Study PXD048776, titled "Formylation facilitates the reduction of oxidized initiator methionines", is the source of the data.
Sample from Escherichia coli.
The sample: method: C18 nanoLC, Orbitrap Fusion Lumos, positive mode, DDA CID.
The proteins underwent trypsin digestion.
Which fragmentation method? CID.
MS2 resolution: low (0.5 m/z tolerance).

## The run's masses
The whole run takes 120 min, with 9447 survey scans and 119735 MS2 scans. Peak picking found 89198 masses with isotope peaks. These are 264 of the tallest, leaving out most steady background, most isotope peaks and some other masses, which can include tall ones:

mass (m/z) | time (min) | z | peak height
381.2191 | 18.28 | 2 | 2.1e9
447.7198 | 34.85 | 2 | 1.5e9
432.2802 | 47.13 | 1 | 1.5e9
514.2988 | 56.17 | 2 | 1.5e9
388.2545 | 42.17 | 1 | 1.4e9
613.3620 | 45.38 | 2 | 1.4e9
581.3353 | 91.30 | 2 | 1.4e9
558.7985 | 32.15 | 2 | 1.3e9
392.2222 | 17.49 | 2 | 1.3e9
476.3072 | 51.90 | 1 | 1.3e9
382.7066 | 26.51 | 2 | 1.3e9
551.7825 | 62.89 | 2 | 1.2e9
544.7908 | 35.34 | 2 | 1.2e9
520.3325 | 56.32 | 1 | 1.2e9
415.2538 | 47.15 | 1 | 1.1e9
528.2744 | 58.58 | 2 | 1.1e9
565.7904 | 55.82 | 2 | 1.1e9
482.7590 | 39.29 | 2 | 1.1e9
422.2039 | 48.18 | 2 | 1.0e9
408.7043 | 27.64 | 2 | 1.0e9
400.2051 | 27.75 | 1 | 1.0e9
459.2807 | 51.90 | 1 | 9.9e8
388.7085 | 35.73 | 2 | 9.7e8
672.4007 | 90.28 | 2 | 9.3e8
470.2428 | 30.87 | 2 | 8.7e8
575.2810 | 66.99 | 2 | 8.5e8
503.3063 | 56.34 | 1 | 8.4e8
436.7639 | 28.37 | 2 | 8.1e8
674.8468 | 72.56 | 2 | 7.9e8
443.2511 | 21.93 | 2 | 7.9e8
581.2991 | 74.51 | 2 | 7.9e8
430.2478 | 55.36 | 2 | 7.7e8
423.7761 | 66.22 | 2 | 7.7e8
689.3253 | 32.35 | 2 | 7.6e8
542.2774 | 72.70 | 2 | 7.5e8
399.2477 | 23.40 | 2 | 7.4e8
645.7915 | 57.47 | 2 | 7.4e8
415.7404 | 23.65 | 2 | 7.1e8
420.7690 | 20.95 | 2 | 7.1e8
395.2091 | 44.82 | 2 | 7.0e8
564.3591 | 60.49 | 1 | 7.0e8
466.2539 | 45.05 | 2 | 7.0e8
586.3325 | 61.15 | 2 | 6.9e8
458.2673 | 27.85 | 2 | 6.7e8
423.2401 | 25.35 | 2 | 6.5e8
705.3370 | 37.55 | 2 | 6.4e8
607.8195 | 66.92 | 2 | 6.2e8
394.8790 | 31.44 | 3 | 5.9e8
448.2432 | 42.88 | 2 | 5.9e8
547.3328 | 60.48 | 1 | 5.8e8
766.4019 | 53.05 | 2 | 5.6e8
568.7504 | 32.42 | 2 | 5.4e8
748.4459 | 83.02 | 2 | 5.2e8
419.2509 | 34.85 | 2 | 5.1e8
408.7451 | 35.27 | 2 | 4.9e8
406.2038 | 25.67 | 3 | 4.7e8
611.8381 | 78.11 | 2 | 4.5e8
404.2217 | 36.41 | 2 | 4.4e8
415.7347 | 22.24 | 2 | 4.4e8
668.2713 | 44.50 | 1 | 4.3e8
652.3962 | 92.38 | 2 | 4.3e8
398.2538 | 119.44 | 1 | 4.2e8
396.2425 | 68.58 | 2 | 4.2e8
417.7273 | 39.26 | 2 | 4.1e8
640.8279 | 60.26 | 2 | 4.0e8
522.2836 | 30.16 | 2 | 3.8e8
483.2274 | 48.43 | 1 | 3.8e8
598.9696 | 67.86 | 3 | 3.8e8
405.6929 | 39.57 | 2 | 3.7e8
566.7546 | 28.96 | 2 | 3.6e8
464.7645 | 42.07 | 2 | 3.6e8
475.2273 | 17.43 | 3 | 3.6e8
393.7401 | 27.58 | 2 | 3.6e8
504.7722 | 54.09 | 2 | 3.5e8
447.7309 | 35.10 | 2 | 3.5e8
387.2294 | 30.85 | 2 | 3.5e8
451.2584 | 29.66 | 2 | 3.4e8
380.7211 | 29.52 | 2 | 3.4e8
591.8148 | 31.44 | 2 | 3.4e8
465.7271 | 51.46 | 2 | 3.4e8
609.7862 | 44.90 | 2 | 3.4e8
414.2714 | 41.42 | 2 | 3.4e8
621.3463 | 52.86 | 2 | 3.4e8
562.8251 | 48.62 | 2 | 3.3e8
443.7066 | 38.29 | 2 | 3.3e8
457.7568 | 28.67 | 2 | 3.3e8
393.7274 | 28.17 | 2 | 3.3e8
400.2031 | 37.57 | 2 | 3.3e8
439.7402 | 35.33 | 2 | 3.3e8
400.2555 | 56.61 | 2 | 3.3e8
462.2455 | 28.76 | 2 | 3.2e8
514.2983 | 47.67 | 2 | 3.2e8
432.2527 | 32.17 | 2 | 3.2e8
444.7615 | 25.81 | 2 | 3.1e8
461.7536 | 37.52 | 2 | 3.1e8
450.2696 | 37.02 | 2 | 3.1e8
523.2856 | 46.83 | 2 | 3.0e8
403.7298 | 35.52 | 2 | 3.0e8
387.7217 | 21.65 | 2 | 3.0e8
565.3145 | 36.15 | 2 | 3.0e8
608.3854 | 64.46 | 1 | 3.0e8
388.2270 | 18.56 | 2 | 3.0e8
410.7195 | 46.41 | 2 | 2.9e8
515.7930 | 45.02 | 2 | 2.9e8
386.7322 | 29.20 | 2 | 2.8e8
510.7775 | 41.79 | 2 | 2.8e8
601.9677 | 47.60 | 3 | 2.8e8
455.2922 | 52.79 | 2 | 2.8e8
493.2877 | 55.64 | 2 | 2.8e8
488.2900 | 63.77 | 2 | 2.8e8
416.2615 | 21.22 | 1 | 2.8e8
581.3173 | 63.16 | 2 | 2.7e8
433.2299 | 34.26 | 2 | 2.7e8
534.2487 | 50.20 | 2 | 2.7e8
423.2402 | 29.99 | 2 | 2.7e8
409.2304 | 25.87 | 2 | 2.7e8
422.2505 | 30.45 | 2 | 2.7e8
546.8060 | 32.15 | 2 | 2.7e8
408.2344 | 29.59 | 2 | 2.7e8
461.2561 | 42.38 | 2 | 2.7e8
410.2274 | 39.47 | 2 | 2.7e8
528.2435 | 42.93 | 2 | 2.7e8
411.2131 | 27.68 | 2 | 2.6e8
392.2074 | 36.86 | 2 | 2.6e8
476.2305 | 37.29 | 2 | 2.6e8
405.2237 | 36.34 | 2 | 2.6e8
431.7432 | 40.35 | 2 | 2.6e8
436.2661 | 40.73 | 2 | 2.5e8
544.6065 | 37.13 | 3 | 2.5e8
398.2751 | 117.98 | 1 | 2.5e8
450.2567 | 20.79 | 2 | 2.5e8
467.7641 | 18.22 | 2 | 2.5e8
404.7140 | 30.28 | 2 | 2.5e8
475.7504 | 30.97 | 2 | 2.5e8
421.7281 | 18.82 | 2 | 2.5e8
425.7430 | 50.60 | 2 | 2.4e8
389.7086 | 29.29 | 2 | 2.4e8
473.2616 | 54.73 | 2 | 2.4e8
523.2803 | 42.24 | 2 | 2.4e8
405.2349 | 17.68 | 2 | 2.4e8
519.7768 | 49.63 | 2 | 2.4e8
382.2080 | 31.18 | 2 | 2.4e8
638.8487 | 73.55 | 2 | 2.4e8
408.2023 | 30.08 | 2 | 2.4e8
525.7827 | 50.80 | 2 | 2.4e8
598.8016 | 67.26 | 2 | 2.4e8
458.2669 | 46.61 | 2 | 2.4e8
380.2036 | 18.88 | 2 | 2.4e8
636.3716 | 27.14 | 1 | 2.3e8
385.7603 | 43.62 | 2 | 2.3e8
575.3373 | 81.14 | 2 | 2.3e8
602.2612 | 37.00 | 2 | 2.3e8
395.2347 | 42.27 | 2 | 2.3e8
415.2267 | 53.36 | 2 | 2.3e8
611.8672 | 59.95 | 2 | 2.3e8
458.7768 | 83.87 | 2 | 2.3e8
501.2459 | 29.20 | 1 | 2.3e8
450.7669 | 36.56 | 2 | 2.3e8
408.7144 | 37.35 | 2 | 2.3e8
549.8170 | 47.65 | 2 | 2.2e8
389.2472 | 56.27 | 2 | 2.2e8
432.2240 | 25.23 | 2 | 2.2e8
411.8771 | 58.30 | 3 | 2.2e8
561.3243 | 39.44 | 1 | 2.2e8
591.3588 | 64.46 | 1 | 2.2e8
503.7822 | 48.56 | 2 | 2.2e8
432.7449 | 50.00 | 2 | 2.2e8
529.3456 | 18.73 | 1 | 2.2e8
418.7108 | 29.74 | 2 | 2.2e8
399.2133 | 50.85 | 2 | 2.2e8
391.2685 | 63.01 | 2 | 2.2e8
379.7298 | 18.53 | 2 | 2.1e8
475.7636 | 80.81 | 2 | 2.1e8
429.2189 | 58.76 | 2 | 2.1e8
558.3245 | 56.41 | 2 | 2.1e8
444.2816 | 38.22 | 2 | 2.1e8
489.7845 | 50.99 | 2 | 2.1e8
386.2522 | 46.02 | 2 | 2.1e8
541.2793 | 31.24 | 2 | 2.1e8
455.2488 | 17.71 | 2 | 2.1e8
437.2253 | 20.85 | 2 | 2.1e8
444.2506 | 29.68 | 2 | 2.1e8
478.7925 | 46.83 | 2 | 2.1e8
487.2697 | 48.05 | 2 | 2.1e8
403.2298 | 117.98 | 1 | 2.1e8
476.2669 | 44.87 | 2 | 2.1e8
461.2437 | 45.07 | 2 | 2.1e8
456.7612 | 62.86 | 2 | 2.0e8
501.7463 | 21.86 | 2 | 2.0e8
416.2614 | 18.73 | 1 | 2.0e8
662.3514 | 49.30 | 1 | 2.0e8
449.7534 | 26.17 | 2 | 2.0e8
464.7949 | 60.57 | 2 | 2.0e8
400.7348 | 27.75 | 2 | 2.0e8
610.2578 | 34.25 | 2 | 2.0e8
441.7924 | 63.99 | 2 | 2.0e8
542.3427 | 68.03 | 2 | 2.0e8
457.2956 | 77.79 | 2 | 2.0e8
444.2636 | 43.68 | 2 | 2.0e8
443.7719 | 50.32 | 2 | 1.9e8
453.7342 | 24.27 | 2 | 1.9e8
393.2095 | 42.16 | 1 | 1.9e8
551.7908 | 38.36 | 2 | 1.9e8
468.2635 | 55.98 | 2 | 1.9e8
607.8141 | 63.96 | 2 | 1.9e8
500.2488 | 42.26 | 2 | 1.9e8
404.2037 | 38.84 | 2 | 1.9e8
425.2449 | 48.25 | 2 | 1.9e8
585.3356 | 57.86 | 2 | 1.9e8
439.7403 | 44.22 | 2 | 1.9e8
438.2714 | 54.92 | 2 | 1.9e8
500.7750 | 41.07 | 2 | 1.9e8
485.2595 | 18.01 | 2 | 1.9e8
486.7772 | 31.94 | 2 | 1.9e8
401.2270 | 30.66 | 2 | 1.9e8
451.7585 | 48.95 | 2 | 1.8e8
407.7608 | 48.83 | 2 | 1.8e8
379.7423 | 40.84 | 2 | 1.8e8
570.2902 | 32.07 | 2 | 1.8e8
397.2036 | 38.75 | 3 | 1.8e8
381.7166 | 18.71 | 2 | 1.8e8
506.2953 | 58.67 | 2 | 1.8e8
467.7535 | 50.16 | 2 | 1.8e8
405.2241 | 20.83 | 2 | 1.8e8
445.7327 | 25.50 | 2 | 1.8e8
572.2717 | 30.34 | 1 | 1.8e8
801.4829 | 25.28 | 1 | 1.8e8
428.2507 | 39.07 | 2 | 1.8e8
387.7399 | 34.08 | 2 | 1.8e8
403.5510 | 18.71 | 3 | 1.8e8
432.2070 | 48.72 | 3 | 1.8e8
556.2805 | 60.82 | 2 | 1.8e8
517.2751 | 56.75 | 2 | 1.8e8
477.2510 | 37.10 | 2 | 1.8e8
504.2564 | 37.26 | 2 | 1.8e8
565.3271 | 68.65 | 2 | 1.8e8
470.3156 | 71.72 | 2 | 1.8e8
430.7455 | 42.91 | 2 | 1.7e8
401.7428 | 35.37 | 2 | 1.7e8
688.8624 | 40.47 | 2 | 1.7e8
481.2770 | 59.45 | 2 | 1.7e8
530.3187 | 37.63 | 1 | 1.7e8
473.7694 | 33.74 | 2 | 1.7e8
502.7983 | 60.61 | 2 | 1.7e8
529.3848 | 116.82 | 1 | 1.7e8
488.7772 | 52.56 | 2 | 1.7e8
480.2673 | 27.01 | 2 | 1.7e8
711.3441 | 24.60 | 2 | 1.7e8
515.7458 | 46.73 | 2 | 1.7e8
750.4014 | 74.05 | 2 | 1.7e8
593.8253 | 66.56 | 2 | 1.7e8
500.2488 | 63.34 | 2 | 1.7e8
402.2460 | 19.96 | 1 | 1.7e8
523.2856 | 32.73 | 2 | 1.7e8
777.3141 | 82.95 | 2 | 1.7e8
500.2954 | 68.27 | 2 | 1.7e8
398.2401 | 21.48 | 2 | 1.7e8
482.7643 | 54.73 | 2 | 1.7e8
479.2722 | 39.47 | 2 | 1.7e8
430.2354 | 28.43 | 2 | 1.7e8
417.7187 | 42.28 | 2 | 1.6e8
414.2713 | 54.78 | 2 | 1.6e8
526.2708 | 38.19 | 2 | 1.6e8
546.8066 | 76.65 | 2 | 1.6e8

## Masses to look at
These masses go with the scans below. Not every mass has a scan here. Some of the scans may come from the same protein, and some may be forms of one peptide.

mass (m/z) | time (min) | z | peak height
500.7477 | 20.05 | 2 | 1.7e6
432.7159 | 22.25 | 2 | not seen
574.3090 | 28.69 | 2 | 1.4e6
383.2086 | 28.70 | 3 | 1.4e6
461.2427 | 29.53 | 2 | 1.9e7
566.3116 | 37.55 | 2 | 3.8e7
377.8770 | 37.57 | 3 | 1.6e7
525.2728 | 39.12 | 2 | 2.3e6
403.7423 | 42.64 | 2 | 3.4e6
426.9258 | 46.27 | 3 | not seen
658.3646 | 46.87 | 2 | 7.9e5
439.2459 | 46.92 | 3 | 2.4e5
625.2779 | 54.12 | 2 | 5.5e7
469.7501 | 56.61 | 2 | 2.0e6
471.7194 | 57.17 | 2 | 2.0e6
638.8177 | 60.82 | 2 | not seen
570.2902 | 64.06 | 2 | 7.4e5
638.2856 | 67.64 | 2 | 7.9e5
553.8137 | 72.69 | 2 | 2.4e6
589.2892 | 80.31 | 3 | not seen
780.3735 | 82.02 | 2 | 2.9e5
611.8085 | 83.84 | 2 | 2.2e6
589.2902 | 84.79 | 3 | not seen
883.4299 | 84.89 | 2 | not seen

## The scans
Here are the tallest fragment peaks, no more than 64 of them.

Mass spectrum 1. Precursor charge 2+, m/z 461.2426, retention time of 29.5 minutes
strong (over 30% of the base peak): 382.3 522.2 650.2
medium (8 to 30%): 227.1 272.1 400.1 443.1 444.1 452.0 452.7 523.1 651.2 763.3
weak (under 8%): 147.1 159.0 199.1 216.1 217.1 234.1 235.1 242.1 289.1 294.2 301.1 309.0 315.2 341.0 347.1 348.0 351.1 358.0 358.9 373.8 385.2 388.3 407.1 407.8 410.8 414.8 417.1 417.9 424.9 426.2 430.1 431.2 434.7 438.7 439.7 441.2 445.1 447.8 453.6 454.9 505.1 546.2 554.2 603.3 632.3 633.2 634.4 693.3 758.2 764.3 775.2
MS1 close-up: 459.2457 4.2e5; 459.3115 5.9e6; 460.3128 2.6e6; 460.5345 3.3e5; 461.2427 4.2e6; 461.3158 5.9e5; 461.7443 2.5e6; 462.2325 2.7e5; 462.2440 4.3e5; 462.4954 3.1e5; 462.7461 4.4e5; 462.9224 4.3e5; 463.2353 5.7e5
Proposed sequence: SAIQGNGFK
Reliability: 99%
Protein: Cold shock-like protein CspC (cspC, P0A9Y8)
Identified fragments:
147.1	y1
351.1	y3
522.2	y5
650.2	y6
763.3	y7
382.3	y7^2+
159.0	b2
272.1	b3
400.1	b4
775.2	b8
632.3	y6-H2O
633.2	y6-NH3
758.2	b8-NH3
452.0	parent-H2O^2+
523.1	y5 isotope
651.2	y6 isotope
764.3	y7 isotope

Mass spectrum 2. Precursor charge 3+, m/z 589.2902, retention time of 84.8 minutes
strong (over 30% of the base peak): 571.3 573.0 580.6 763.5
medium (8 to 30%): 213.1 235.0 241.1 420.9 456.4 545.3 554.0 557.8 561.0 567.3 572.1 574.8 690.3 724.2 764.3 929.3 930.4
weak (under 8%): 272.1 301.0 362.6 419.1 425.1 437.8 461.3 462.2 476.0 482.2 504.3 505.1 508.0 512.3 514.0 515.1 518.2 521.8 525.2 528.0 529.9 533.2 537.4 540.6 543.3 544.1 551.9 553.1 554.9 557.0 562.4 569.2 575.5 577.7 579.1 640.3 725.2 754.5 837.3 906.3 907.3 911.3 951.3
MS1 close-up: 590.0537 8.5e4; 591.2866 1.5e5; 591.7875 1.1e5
Proposed sequence: (+26)-DVFVHFSAIQNDGYK
Reliability: 75%
Protein: Cold shock protein CspA (cspA, P0A9Y1), if the peptide is right
Identified fragments:
482.2	y4
724.2	y6
837.3	y7
419.1	y7^2+
640.3	y11^2+
690.3	y12^2+
763.5	y13^2+
241.1	b2
929.3	b8
521.8	b9^2+
420.9	b7-H2O^2+
456.4	b8-H2O^2+
213.1	a2
725.2	y6 isotope

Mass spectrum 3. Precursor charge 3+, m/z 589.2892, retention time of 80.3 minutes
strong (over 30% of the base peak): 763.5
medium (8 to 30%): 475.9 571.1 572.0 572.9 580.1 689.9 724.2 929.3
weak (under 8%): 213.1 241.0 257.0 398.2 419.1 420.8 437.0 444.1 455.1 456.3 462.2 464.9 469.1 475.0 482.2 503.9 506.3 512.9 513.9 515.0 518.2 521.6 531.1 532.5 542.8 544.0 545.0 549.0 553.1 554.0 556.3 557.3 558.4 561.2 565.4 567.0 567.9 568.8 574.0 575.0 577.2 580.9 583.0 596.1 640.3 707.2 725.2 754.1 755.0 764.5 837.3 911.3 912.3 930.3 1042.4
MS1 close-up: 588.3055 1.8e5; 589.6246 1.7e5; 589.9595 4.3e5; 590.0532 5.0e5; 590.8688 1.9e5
Proposed sequence: (+26)-DVFVHFSAIQNDGYK
Reliability: 80%
Protein: Cold shock protein CspA (cspA, P0A9Y1), if the peptide is right
Identified fragments:
482.2	y4
596.1	y5
724.2	y6
837.3	y7
419.1	y7^2+
640.3	y11^2+
689.9	y12^2+
763.5	y13^2+
241.0	b2
929.3	b8
1042.4	b9
213.1	a2
725.2	y6 isotope
930.3	b8 isotope

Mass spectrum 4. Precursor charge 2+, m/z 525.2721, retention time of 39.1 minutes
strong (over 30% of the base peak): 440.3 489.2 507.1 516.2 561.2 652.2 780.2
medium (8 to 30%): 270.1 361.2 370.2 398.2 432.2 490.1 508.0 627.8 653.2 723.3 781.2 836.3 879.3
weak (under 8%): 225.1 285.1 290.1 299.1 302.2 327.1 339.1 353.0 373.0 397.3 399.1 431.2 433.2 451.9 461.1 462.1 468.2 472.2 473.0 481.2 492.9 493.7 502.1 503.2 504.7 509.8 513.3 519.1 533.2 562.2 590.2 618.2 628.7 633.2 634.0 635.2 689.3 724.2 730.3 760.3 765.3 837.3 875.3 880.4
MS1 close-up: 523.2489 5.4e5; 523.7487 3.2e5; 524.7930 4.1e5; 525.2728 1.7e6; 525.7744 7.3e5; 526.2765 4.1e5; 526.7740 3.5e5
Proposed sequence: GIVGAYGAADR
Reliability: 99%
Protein: Outer membrane porin F (ompF, P02931)
Identified fragments:
290.1	y2
361.2	y3
432.2	y4
489.2	y5
652.2	y6
723.3	y7
780.2	y8
879.3	y9
440.3	y9^2+
270.1	b3
327.1	b4
398.2	b5
561.2	b6
618.2	b7
689.3	b8
760.3	b9
875.3	b10
472.2	y5-NH3
299.1	a4
370.2	a5
533.2	a6
590.2	a7
516.2	parent-H2O^2+
399.1	b5 isotope
433.2	y4 isotope
490.1	y5 isotope
562.2	b6 isotope
653.2	y6 isotope
724.2	y7 isotope
781.2	y8 isotope
880.4	y9 isotope

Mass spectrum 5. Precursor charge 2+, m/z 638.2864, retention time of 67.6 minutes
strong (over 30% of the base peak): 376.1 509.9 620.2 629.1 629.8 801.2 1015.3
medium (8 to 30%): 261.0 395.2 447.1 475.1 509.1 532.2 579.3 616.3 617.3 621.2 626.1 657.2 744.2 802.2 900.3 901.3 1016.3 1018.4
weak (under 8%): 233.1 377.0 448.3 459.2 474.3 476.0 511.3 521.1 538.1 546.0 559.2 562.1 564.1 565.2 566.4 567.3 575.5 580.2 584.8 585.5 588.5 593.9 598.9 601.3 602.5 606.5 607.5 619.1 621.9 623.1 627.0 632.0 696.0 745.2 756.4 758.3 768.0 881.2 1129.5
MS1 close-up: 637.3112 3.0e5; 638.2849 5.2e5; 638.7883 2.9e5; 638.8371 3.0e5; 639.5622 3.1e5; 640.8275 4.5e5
Proposed sequence: (+26)-YADVGSFDYGR
Reliability: 90%
Protein: Outer membrane porin F (ompF, P02931)
Identified fragments:
395.2	y3
657.2	y5
744.2	y6
801.2	y7
900.3	y8
1015.3	y9
261.0	b2
376.1	b3
475.1	b4
532.2	b5
619.1	b6
881.2	b8
601.3	b6-H2O
233.1	a2
447.1	a4
629.1	parent-H2O^2+
377.0	b3 isotope
476.0	b4 isotope
745.2	y6 isotope
802.2	y7 isotope
901.3	y8 isotope
1016.3	y9 isotope

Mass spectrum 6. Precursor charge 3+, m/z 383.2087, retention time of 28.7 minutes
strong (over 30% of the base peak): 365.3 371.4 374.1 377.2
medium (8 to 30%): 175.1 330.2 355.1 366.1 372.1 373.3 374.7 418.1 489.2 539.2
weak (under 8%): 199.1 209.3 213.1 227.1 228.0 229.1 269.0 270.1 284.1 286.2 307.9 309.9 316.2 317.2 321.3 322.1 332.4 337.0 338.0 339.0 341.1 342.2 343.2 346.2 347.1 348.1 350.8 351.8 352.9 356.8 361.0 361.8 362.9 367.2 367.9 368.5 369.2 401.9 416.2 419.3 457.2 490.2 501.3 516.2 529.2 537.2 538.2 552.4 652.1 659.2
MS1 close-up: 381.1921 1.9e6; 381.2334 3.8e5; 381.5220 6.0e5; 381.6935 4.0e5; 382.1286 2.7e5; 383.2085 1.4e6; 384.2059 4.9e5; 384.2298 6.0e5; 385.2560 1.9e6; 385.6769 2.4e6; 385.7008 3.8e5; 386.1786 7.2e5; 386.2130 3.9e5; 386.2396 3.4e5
Proposed sequence: KAEQW(ox)ATGLK
Reliability: 90%
Protein: Outer membrane porin F (ompF, P02931)
Identified fragments:
317.2	y3
418.1	y4
489.2	y5
457.2	b4
659.2	b5
330.2	b5^2+
365.3	b6^2+
377.2	parent-H2O^3+
490.2	y5 isotope

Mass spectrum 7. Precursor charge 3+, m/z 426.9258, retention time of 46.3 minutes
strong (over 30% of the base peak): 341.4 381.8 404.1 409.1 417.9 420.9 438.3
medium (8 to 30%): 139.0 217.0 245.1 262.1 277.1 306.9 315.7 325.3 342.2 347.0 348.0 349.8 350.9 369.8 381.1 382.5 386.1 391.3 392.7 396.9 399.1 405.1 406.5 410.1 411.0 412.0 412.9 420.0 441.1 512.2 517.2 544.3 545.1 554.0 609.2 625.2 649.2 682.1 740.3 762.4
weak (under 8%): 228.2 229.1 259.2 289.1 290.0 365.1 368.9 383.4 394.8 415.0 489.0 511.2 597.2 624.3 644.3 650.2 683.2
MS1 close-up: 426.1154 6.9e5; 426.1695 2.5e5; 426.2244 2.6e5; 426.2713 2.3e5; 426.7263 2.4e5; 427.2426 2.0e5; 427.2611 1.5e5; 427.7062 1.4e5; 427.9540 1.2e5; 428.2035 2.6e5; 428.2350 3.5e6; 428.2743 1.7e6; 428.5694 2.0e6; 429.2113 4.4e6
Proposed sequence: RPQPGLLLTQR
Reliability: 95%
Protein: Uncharacterized Nudix hydrolase NudL (nudL, Q8XCQ2)
Identified fragments:
404.1	y3
517.2	y4
259.2	y4^2+
315.7	y5^2+
649.2	b6
325.3	b6^2+
762.4	b7
381.8	b7^2+
438.3	b8^2+
489.0	b9^2+
386.1	y3-H2O
365.1	b3-NH3
420.9	parent-H2O^3+

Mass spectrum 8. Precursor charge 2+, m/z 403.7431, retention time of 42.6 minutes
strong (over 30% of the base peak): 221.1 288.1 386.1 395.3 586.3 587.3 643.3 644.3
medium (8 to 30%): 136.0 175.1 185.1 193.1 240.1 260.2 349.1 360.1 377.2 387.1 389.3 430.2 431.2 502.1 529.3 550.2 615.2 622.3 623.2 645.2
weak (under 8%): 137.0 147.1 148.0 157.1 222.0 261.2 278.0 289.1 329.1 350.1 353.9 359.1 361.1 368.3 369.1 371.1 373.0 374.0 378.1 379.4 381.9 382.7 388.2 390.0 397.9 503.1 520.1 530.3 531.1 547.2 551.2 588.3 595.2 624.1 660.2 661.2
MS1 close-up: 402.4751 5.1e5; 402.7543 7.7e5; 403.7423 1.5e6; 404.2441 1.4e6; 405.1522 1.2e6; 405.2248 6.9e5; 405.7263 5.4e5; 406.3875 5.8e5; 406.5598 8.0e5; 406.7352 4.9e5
Proposed sequence: YGGVAVLK
Reliability: 99%
Protein: Bifunctional NAD(P)H-hydrate repair enzyme Nnr (nnr, P31806)
Identified fragments:
147.1	y1
260.2	y2
586.3	y6
643.3	y7
221.1	b2
278.0	b3
377.2	b4
547.2	b6
193.1	a2
430.2	y4 or b5-H2O
529.3	y5 or b6-H2O

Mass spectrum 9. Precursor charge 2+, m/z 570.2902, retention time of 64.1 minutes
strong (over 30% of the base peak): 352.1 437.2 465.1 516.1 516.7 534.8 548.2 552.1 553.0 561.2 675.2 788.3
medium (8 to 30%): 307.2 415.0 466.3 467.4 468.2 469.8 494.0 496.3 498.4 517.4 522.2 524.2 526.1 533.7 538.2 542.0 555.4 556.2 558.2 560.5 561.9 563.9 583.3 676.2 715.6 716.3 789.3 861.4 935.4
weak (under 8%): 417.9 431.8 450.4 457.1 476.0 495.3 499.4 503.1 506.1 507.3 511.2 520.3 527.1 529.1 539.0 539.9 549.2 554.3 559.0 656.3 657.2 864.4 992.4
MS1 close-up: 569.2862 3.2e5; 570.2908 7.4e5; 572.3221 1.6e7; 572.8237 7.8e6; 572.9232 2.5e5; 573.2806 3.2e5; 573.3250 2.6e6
Proposed sequence: FGFITPADGSK
Reliability: 65%
Protein: Cold shock-like protein CspC (cspC, P0A9Y8), if the peptide is right
Identified fragments:
675.2	y7
788.3	y8
935.4	y9
468.2	y9^2+
992.4	y10
352.1	b3
465.1	b4
548.2	b5-H2O
716.3	b7-H2O
437.2	a4
561.2	parent-H2O^2+
466.3	b4 isotope
549.2	b5-H2O isotope
676.2	y7 isotope
789.3	y8 isotope

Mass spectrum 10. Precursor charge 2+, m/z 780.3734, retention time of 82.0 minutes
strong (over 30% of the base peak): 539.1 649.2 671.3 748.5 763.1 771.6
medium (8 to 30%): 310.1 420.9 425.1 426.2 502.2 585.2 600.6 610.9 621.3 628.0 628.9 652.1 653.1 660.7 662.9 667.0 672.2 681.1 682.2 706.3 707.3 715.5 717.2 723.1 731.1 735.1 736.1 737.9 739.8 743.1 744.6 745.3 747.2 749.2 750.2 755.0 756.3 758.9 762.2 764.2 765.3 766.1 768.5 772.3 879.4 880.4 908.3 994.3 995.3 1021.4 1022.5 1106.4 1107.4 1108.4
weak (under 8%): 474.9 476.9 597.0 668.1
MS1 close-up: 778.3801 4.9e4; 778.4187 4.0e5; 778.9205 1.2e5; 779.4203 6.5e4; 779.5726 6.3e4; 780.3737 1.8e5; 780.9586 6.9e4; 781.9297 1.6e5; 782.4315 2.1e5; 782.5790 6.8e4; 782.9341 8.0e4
Proposed sequence: FASM(ox)LDNIINDYK
Reliability: 99%
Protein: Type IV methyl-directed restriction enzyme EcoKMcrB subunit (mcrB, P15005)
Identified fragments:
310.1	y2
425.1	y3
539.1	y4
652.1	y5
765.3	y6
879.4	y7
994.3	y8
1107.4	y9
671.3	y11^2+
681.1	b6
908.3	b8
1021.4	b9
747.2	y6-H2O
771.6	parent-H2O^2+
1022.5	b9 isotope
1108.4	y9 isotope

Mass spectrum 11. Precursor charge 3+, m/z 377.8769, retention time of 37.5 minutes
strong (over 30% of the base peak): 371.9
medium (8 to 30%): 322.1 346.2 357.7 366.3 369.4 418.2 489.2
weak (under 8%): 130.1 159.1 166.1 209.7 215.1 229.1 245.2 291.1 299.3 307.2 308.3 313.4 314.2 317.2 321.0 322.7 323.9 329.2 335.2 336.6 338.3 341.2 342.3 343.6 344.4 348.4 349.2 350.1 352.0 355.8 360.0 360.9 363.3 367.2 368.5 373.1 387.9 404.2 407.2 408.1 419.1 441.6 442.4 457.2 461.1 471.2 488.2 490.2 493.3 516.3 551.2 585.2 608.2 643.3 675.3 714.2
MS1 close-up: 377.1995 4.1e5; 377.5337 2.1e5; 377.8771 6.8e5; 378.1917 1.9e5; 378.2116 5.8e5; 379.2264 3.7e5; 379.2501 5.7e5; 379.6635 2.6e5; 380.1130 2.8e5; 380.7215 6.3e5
Compared with scan 6, this peptide measures about 16.00 Da lighter. Recurring here: that scan's b4, y3, y4 and y5. Shifted by that mass, divided by the ion's charge: that scan's b5 to 643.3, b5^2+ to 322.1, b6^2+ to 357.7.
Proposed sequence: KAEQWATGLK
Reliability: 99%
Protein: Outer membrane porin F (ompF, P02931)
Identified fragments:
317.2	y3
418.2	y4
489.2	y5
675.3	y6
338.3	y6^2+
329.2	b3
457.2	b4
643.3	b5
322.1	b5^2+
357.7	b6^2+
371.9	parent-H2O^3+
159.1	immonium W
419.1	y4 isotope
490.2	y5 isotope

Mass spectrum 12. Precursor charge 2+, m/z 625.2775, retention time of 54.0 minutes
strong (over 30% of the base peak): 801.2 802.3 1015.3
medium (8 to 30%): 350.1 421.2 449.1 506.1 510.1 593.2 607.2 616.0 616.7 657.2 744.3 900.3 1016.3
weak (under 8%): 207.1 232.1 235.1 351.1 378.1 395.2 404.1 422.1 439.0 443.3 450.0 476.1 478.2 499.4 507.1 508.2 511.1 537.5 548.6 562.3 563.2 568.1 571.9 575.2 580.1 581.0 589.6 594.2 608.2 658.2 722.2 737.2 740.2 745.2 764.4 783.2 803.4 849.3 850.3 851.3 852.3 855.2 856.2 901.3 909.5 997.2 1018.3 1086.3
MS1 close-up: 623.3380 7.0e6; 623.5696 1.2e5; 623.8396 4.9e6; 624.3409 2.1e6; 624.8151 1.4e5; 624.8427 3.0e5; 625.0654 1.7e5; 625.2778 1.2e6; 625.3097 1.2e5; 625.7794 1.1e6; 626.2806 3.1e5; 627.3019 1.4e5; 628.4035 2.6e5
Relative to scan 5, the neutral mass is about 26.02 Da lighter. The peaks in common include that scan's y3, y5, y6, y7, y8 and y9. Shifted by that mass: scan 5's b2 to 235.1, b3 to 350.1, b4 to 449.1, b5 to 506.1, b6 to 593.2.
Proposed sequence: YADVGSFDYGR
Reliability: 99%
Protein: Outer membrane porin F (ompF, P02931)
Identified fragments:
395.2	y3
510.1	y4
657.2	y5
744.3	y6
801.2	y7
900.3	y8
1015.3	y9
508.2	y9^2+
235.1	b2
350.1	b3
449.1	b4
506.1	b5
593.2	b6
740.2	b7
855.2	b8
1018.3	b9
378.1	y3-NH3
783.2	y7-H2O
575.2	b6-H2O
722.2	b7-H2O
207.1	a2
421.2	a4
478.2	a5
616.0	parent-H2O^2+
351.1	b3 isotope
450.0	b4 isotope
507.1	b5 isotope
511.1	y4 isotope
594.2	b6 isotope
658.2	y5 isotope
745.2	y6 isotope
802.3	y7 isotope
856.2	b8 isotope
901.3	y8 isotope
1016.3	y9 isotope

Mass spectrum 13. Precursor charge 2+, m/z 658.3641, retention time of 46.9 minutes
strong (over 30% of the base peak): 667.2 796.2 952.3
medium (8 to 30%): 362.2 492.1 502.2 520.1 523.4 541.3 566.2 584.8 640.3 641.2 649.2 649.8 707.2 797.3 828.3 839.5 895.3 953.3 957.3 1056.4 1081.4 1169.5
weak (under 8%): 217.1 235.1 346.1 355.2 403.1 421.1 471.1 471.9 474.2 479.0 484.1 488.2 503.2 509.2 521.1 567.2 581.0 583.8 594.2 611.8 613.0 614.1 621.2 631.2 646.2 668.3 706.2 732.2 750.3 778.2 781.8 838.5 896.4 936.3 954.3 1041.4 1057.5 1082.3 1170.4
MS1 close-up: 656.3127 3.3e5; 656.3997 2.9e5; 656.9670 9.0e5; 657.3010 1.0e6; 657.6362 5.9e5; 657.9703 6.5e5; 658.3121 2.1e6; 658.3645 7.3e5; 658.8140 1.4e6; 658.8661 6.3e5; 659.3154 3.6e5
Proposed sequence: RELSINDEVIK
Reliability: 85%
Protein: Transcriptional regulatory protein PhoP (phoP, Q8X738)
Identified fragments:
488.2	y4
828.3	b7
957.3	b8
1056.4	b9
1169.5	b10
471.1	y4-NH3
649.2	parent-H2O^2+
1057.5	b9 isotope
1170.4	b10 isotope

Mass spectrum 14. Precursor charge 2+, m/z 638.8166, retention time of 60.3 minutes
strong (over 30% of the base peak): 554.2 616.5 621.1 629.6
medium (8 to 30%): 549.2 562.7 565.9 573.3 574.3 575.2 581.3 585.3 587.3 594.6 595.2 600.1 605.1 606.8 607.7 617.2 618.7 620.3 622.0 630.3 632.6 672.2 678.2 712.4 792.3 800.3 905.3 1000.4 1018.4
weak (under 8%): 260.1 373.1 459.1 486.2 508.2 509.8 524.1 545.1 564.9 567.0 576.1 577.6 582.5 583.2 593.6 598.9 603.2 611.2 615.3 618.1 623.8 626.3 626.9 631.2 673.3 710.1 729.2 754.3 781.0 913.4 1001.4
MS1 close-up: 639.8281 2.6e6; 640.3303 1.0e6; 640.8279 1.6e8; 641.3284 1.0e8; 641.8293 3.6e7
Proposed sequence: M(ox)ESIQPWIEK
Reliability: 99%
Protein: Type IV methyl-directed restriction enzyme EcoKMcrB subunit (mcrB, P15005)
Identified fragments:
672.2	y5
800.3	y6
913.4	y7
1000.4	y8
605.1	b5
459.1	b4-H2O
587.3	b5-H2O
629.6	parent-H2O^2+
673.3	y5 isotope

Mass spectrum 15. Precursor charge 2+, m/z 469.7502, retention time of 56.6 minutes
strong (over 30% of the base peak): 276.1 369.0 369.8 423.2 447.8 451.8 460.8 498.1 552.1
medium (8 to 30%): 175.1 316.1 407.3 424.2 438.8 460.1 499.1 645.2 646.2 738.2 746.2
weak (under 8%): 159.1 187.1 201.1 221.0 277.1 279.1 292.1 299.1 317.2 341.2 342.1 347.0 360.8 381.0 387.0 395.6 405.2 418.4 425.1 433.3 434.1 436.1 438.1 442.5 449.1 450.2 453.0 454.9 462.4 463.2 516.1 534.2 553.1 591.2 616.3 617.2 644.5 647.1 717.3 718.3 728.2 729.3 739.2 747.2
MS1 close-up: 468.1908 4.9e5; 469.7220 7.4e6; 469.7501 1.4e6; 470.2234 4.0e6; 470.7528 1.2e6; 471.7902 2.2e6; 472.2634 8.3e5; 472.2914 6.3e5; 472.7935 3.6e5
Proposed sequence: YGAWLATR selected as M+1
Reliability: 65%
Protein: HTH-type transcriptional regulator GalR (galR, P03024), if the peptide is right
Identified fragments:
175.1	y1
276.1	y2
347.0	y3
717.3	y6
591.2	b5
450.2	a4
159.1	immonium W

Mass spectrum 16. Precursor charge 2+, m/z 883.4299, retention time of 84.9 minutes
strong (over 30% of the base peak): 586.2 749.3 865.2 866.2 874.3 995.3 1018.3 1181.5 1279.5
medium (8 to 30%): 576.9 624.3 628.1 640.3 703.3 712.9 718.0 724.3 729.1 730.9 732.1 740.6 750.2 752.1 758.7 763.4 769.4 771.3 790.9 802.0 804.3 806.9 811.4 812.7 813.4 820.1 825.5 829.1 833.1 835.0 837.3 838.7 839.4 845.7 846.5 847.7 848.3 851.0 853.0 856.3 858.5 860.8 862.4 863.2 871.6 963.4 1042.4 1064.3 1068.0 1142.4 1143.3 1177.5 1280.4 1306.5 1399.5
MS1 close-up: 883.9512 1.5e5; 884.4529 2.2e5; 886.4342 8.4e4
Proposed sequence: (+26)-DVFVHFSAIQNDGYK
Reliability: 75%
Protein: Cold shock protein CspA (cspA, P0A9Y1), if the peptide is right
Identified fragments:
724.3	y6
837.3	y7
995.3	y9
1142.4	y10
1279.5	y11
640.3	y11^2+
763.4	y13^2+
624.3	b5
771.3	b6
1042.4	b9
1399.5	b12
874.3	parent-H2O^2+
1143.3	y10 isotope
1280.4	y11 isotope

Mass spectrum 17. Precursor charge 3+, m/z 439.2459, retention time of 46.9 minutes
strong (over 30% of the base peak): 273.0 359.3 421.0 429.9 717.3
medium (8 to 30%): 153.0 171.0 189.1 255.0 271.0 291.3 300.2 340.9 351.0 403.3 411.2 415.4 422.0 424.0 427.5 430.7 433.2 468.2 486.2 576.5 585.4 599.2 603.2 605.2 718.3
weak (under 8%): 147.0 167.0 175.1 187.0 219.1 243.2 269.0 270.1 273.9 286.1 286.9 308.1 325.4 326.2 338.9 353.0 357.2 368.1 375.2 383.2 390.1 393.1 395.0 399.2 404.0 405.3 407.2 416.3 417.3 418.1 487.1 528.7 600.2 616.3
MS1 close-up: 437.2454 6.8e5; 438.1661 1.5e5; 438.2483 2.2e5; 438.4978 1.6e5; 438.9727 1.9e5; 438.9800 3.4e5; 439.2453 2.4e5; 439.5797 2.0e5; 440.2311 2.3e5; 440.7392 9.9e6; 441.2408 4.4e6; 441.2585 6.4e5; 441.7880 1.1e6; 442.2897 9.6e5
Proposed sequence: RELSINDEVIK
Reliability: 99%
Protein: Transcriptional regulatory protein PhoP (phoP, Q8X738)
Identified fragments:
147.0	y1
603.2	y5
717.3	y6
286.1	b2
399.2	b3
486.2	b4
599.2	b5
300.2	b5^2+
357.2	b6^2+
528.7	b9^2+
585.4	b10^2+
269.0	b2-NH3
468.2	b4-H2O
291.3	b5-H2O^2+
359.3	y6^2+ or y3
433.2	parent-H2O^3+
487.1	b4 isotope
600.2	b5 isotope
718.3	y6 isotope

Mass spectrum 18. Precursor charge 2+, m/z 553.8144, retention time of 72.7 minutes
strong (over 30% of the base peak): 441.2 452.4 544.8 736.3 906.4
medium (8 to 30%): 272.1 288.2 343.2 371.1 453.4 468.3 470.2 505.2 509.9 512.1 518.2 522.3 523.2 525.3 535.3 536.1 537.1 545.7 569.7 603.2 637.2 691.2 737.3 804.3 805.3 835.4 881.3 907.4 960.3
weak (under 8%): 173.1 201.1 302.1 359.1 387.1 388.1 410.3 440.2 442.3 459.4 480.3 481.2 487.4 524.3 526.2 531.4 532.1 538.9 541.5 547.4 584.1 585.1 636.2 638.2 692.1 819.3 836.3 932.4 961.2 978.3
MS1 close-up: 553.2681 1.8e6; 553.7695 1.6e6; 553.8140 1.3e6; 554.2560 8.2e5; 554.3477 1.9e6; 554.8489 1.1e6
Proposed sequence: SLAVVDYALR
Reliability: 99%
Protein: Type IV methyl-directed restriction enzyme EcoKMcrB subunit (mcrB, P15005)
Identified fragments:
288.2	y2
359.1	y3
522.3	y4
637.2	y5
736.3	y6
835.4	y7
906.4	y8
201.1	b2
272.1	b3
371.1	b4
470.2	b5
585.1	b6
819.3	b8
932.4	b9
505.2	y4-NH3
173.1	a2
343.2	a4
544.8	parent-H2O^2+
638.2	y5 isotope
737.3	y6 isotope
836.3	y7 isotope
907.4	y8 isotope

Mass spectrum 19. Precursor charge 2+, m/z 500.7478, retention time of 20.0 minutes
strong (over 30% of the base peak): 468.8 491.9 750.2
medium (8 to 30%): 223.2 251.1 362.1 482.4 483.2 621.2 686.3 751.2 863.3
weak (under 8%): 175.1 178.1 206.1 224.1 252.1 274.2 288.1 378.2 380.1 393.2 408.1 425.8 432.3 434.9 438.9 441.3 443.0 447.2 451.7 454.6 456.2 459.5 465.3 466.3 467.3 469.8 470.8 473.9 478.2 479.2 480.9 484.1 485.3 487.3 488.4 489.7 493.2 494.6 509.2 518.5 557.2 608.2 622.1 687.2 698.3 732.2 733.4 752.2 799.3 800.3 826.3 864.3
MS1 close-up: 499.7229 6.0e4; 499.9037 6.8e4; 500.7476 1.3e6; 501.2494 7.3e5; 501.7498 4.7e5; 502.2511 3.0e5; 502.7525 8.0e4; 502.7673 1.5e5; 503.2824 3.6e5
Proposed sequence: HIEEVM(ox)AR
Reliability: 99%
Protein: Transcriptional regulatory protein PhoP (phoP, Q8X738)
Identified fragments:
621.2	y5
750.2	y6
863.3	y7
251.1	b2
732.2	y6-H2O
362.1	b3-H2O
223.2	a2
491.9	parent-H2O^2+
622.1	y5 isotope
733.4	y6-H2O isotope
751.2	y6 isotope
864.3	y7 isotope

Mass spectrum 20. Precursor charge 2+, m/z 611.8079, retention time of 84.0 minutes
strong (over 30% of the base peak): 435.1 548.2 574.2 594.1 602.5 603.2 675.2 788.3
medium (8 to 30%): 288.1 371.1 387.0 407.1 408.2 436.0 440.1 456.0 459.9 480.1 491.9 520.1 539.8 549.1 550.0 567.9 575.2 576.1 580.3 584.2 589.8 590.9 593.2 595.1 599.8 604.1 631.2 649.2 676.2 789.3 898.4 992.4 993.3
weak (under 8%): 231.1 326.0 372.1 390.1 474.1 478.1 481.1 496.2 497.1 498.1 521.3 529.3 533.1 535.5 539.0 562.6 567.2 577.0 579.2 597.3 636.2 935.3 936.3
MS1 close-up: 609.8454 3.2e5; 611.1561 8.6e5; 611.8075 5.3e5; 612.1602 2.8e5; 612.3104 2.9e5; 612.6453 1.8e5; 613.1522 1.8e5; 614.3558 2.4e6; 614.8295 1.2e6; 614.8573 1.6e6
Proposed sequence: (+26)-GFGFITPADGSK
Reliability: 40%
Protein: Cold shock-like protein CspC (cspC, P0A9Y8), if the peptide is right
Identified fragments:
574.2	y6
675.2	y7
788.3	y8
935.3	y9
992.4	y10
231.1	b2
288.1	b3
435.1	b4
548.2	b5
649.2	b6
631.2	b6-H2O
407.1	a4
520.1	a5
602.5	parent-H2O^2+
436.0	b4 isotope
549.1	b5 isotope
575.2	y6 isotope
676.2	y7 isotope
789.3	y8 isotope
993.3	y10 isotope

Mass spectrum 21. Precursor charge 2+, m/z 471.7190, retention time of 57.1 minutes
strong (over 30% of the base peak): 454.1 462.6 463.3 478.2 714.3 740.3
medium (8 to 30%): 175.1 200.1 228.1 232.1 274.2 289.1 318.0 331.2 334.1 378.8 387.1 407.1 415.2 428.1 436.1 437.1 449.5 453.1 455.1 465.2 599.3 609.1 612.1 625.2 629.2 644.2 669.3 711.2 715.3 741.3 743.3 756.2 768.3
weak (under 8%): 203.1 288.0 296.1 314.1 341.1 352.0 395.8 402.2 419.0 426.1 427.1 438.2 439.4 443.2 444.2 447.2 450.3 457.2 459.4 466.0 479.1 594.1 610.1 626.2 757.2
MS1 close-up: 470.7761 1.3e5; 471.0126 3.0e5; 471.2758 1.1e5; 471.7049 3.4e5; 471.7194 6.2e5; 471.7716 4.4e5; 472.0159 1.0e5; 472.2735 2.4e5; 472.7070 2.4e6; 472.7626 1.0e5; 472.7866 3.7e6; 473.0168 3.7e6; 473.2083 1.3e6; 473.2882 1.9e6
Proposed sequence: SDDFFVGR
Reliability: 99%
Protein: Outer membrane porin F (ompF, P02931)
Identified fragments:
175.1	y1
232.1	y2
331.2	y3
478.2	y4
625.2	y5
740.3	y6
203.1	b2
318.0	b3
612.1	b5
711.2	b6
768.3	b7
314.1	y3-NH3
594.1	b5-H2O
437.1	a4
462.6	parent-H2O^2+
479.1	y4 isotope
626.2	y5 isotope
741.3	y6 isotope

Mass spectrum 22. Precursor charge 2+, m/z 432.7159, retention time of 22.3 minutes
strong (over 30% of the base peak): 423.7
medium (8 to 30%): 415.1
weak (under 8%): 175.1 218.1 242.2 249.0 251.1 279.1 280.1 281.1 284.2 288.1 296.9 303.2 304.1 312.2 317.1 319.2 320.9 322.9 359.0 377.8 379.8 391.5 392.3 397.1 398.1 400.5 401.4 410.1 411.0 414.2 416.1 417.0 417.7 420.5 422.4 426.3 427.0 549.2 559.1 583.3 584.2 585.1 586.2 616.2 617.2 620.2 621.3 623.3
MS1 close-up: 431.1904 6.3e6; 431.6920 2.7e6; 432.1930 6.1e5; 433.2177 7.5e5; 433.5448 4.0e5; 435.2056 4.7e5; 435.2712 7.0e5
Proposed sequence: M(ox)TGEAALR
Reliability: 95%
Protein: Bifunctional NAD(P)H-hydrate repair enzyme Nnr (nnr, P31806)
Identified fragments:
175.1	y1
616.2	y6
249.0	b2
417.0	b4-H2O
423.7	parent-H2O^2+
617.2	y6 isotope

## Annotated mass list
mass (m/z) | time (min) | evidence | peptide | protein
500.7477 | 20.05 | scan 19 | HIEEVM(ox)AR | phoP
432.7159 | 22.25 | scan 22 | M(ox)TGEAALR | nnr
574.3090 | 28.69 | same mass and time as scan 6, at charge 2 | KAEQW(ox)ATGLK | ompF
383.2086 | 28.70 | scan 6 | KAEQW(ox)ATGLK | ompF
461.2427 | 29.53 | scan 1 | SAIQGNGFK | cspC
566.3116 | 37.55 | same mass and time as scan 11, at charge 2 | KAEQWATGLK | ompF
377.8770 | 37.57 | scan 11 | KAEQWATGLK | ompF
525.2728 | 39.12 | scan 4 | GIVGAYGAADR | ompF
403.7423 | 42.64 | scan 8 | YGGVAVLK | nnr
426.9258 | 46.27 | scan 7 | RPQPGLLLTQR | nudL
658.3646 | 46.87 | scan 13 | RELSINDEVIK | phoP
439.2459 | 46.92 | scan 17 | RELSINDEVIK | phoP
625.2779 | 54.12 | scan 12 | YADVGSFDYGR | ompF
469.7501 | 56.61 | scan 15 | YGAWLATR selected as M+1 (uncertain) | galR, if the peptide is right
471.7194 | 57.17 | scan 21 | SDDFFVGR | ompF
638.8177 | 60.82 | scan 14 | M(ox)ESIQPWIEK | mcrB
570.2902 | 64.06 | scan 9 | FGFITPADGSK (uncertain) | cspC, if the peptide is right
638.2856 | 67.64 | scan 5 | (+26)-YADVGSFDYGR | ompF
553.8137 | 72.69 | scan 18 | SLAVVDYALR | mcrB
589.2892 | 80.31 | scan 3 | (+26)-DVFVHFSAIQNDGYK (uncertain) | cspA, if the peptide is right
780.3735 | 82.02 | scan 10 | FASM(ox)LDNIINDYK | mcrB
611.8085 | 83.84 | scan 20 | (+26)-GFGFITPADGSK (only a guess) | cspC, if the peptide is right
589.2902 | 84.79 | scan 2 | (+26)-DVFVHFSAIQNDGYK (uncertain) | cspA, if the peptide is right
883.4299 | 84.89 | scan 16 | (+26)-DVFVHFSAIQNDGYK (uncertain) | cspA, if the peptide is right

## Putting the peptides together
- Scans 4, 5, 6, 11, 12 and 21: 4 peptides of Outer membrane porin F (ompF, P02931). These scans cover residues 112-122, 147-154, 208-218 and 232-241 of its 362 residues.
- Scans 8 and 22: 2 peptides of Bifunctional NAD(P)H-hydrate repair enzyme Nnr (nnr, P31806). These scans cover residues 272-279 and 405-412 of its 515 residues.
- Scans 10, 14 and 18: 3 peptides of Type IV methyl-directed restriction enzyme EcoKMcrB subunit (mcrB, P15005). These scans cover residues 1-10, 137-149 and 338-347 of its 459 residues.
- Scans 13, 17 and 19: 2 peptides of Transcriptional regulatory protein PhoP (phoP, Q8X738). These scans cover residues 104-111 and 139-149 of its 223 residues.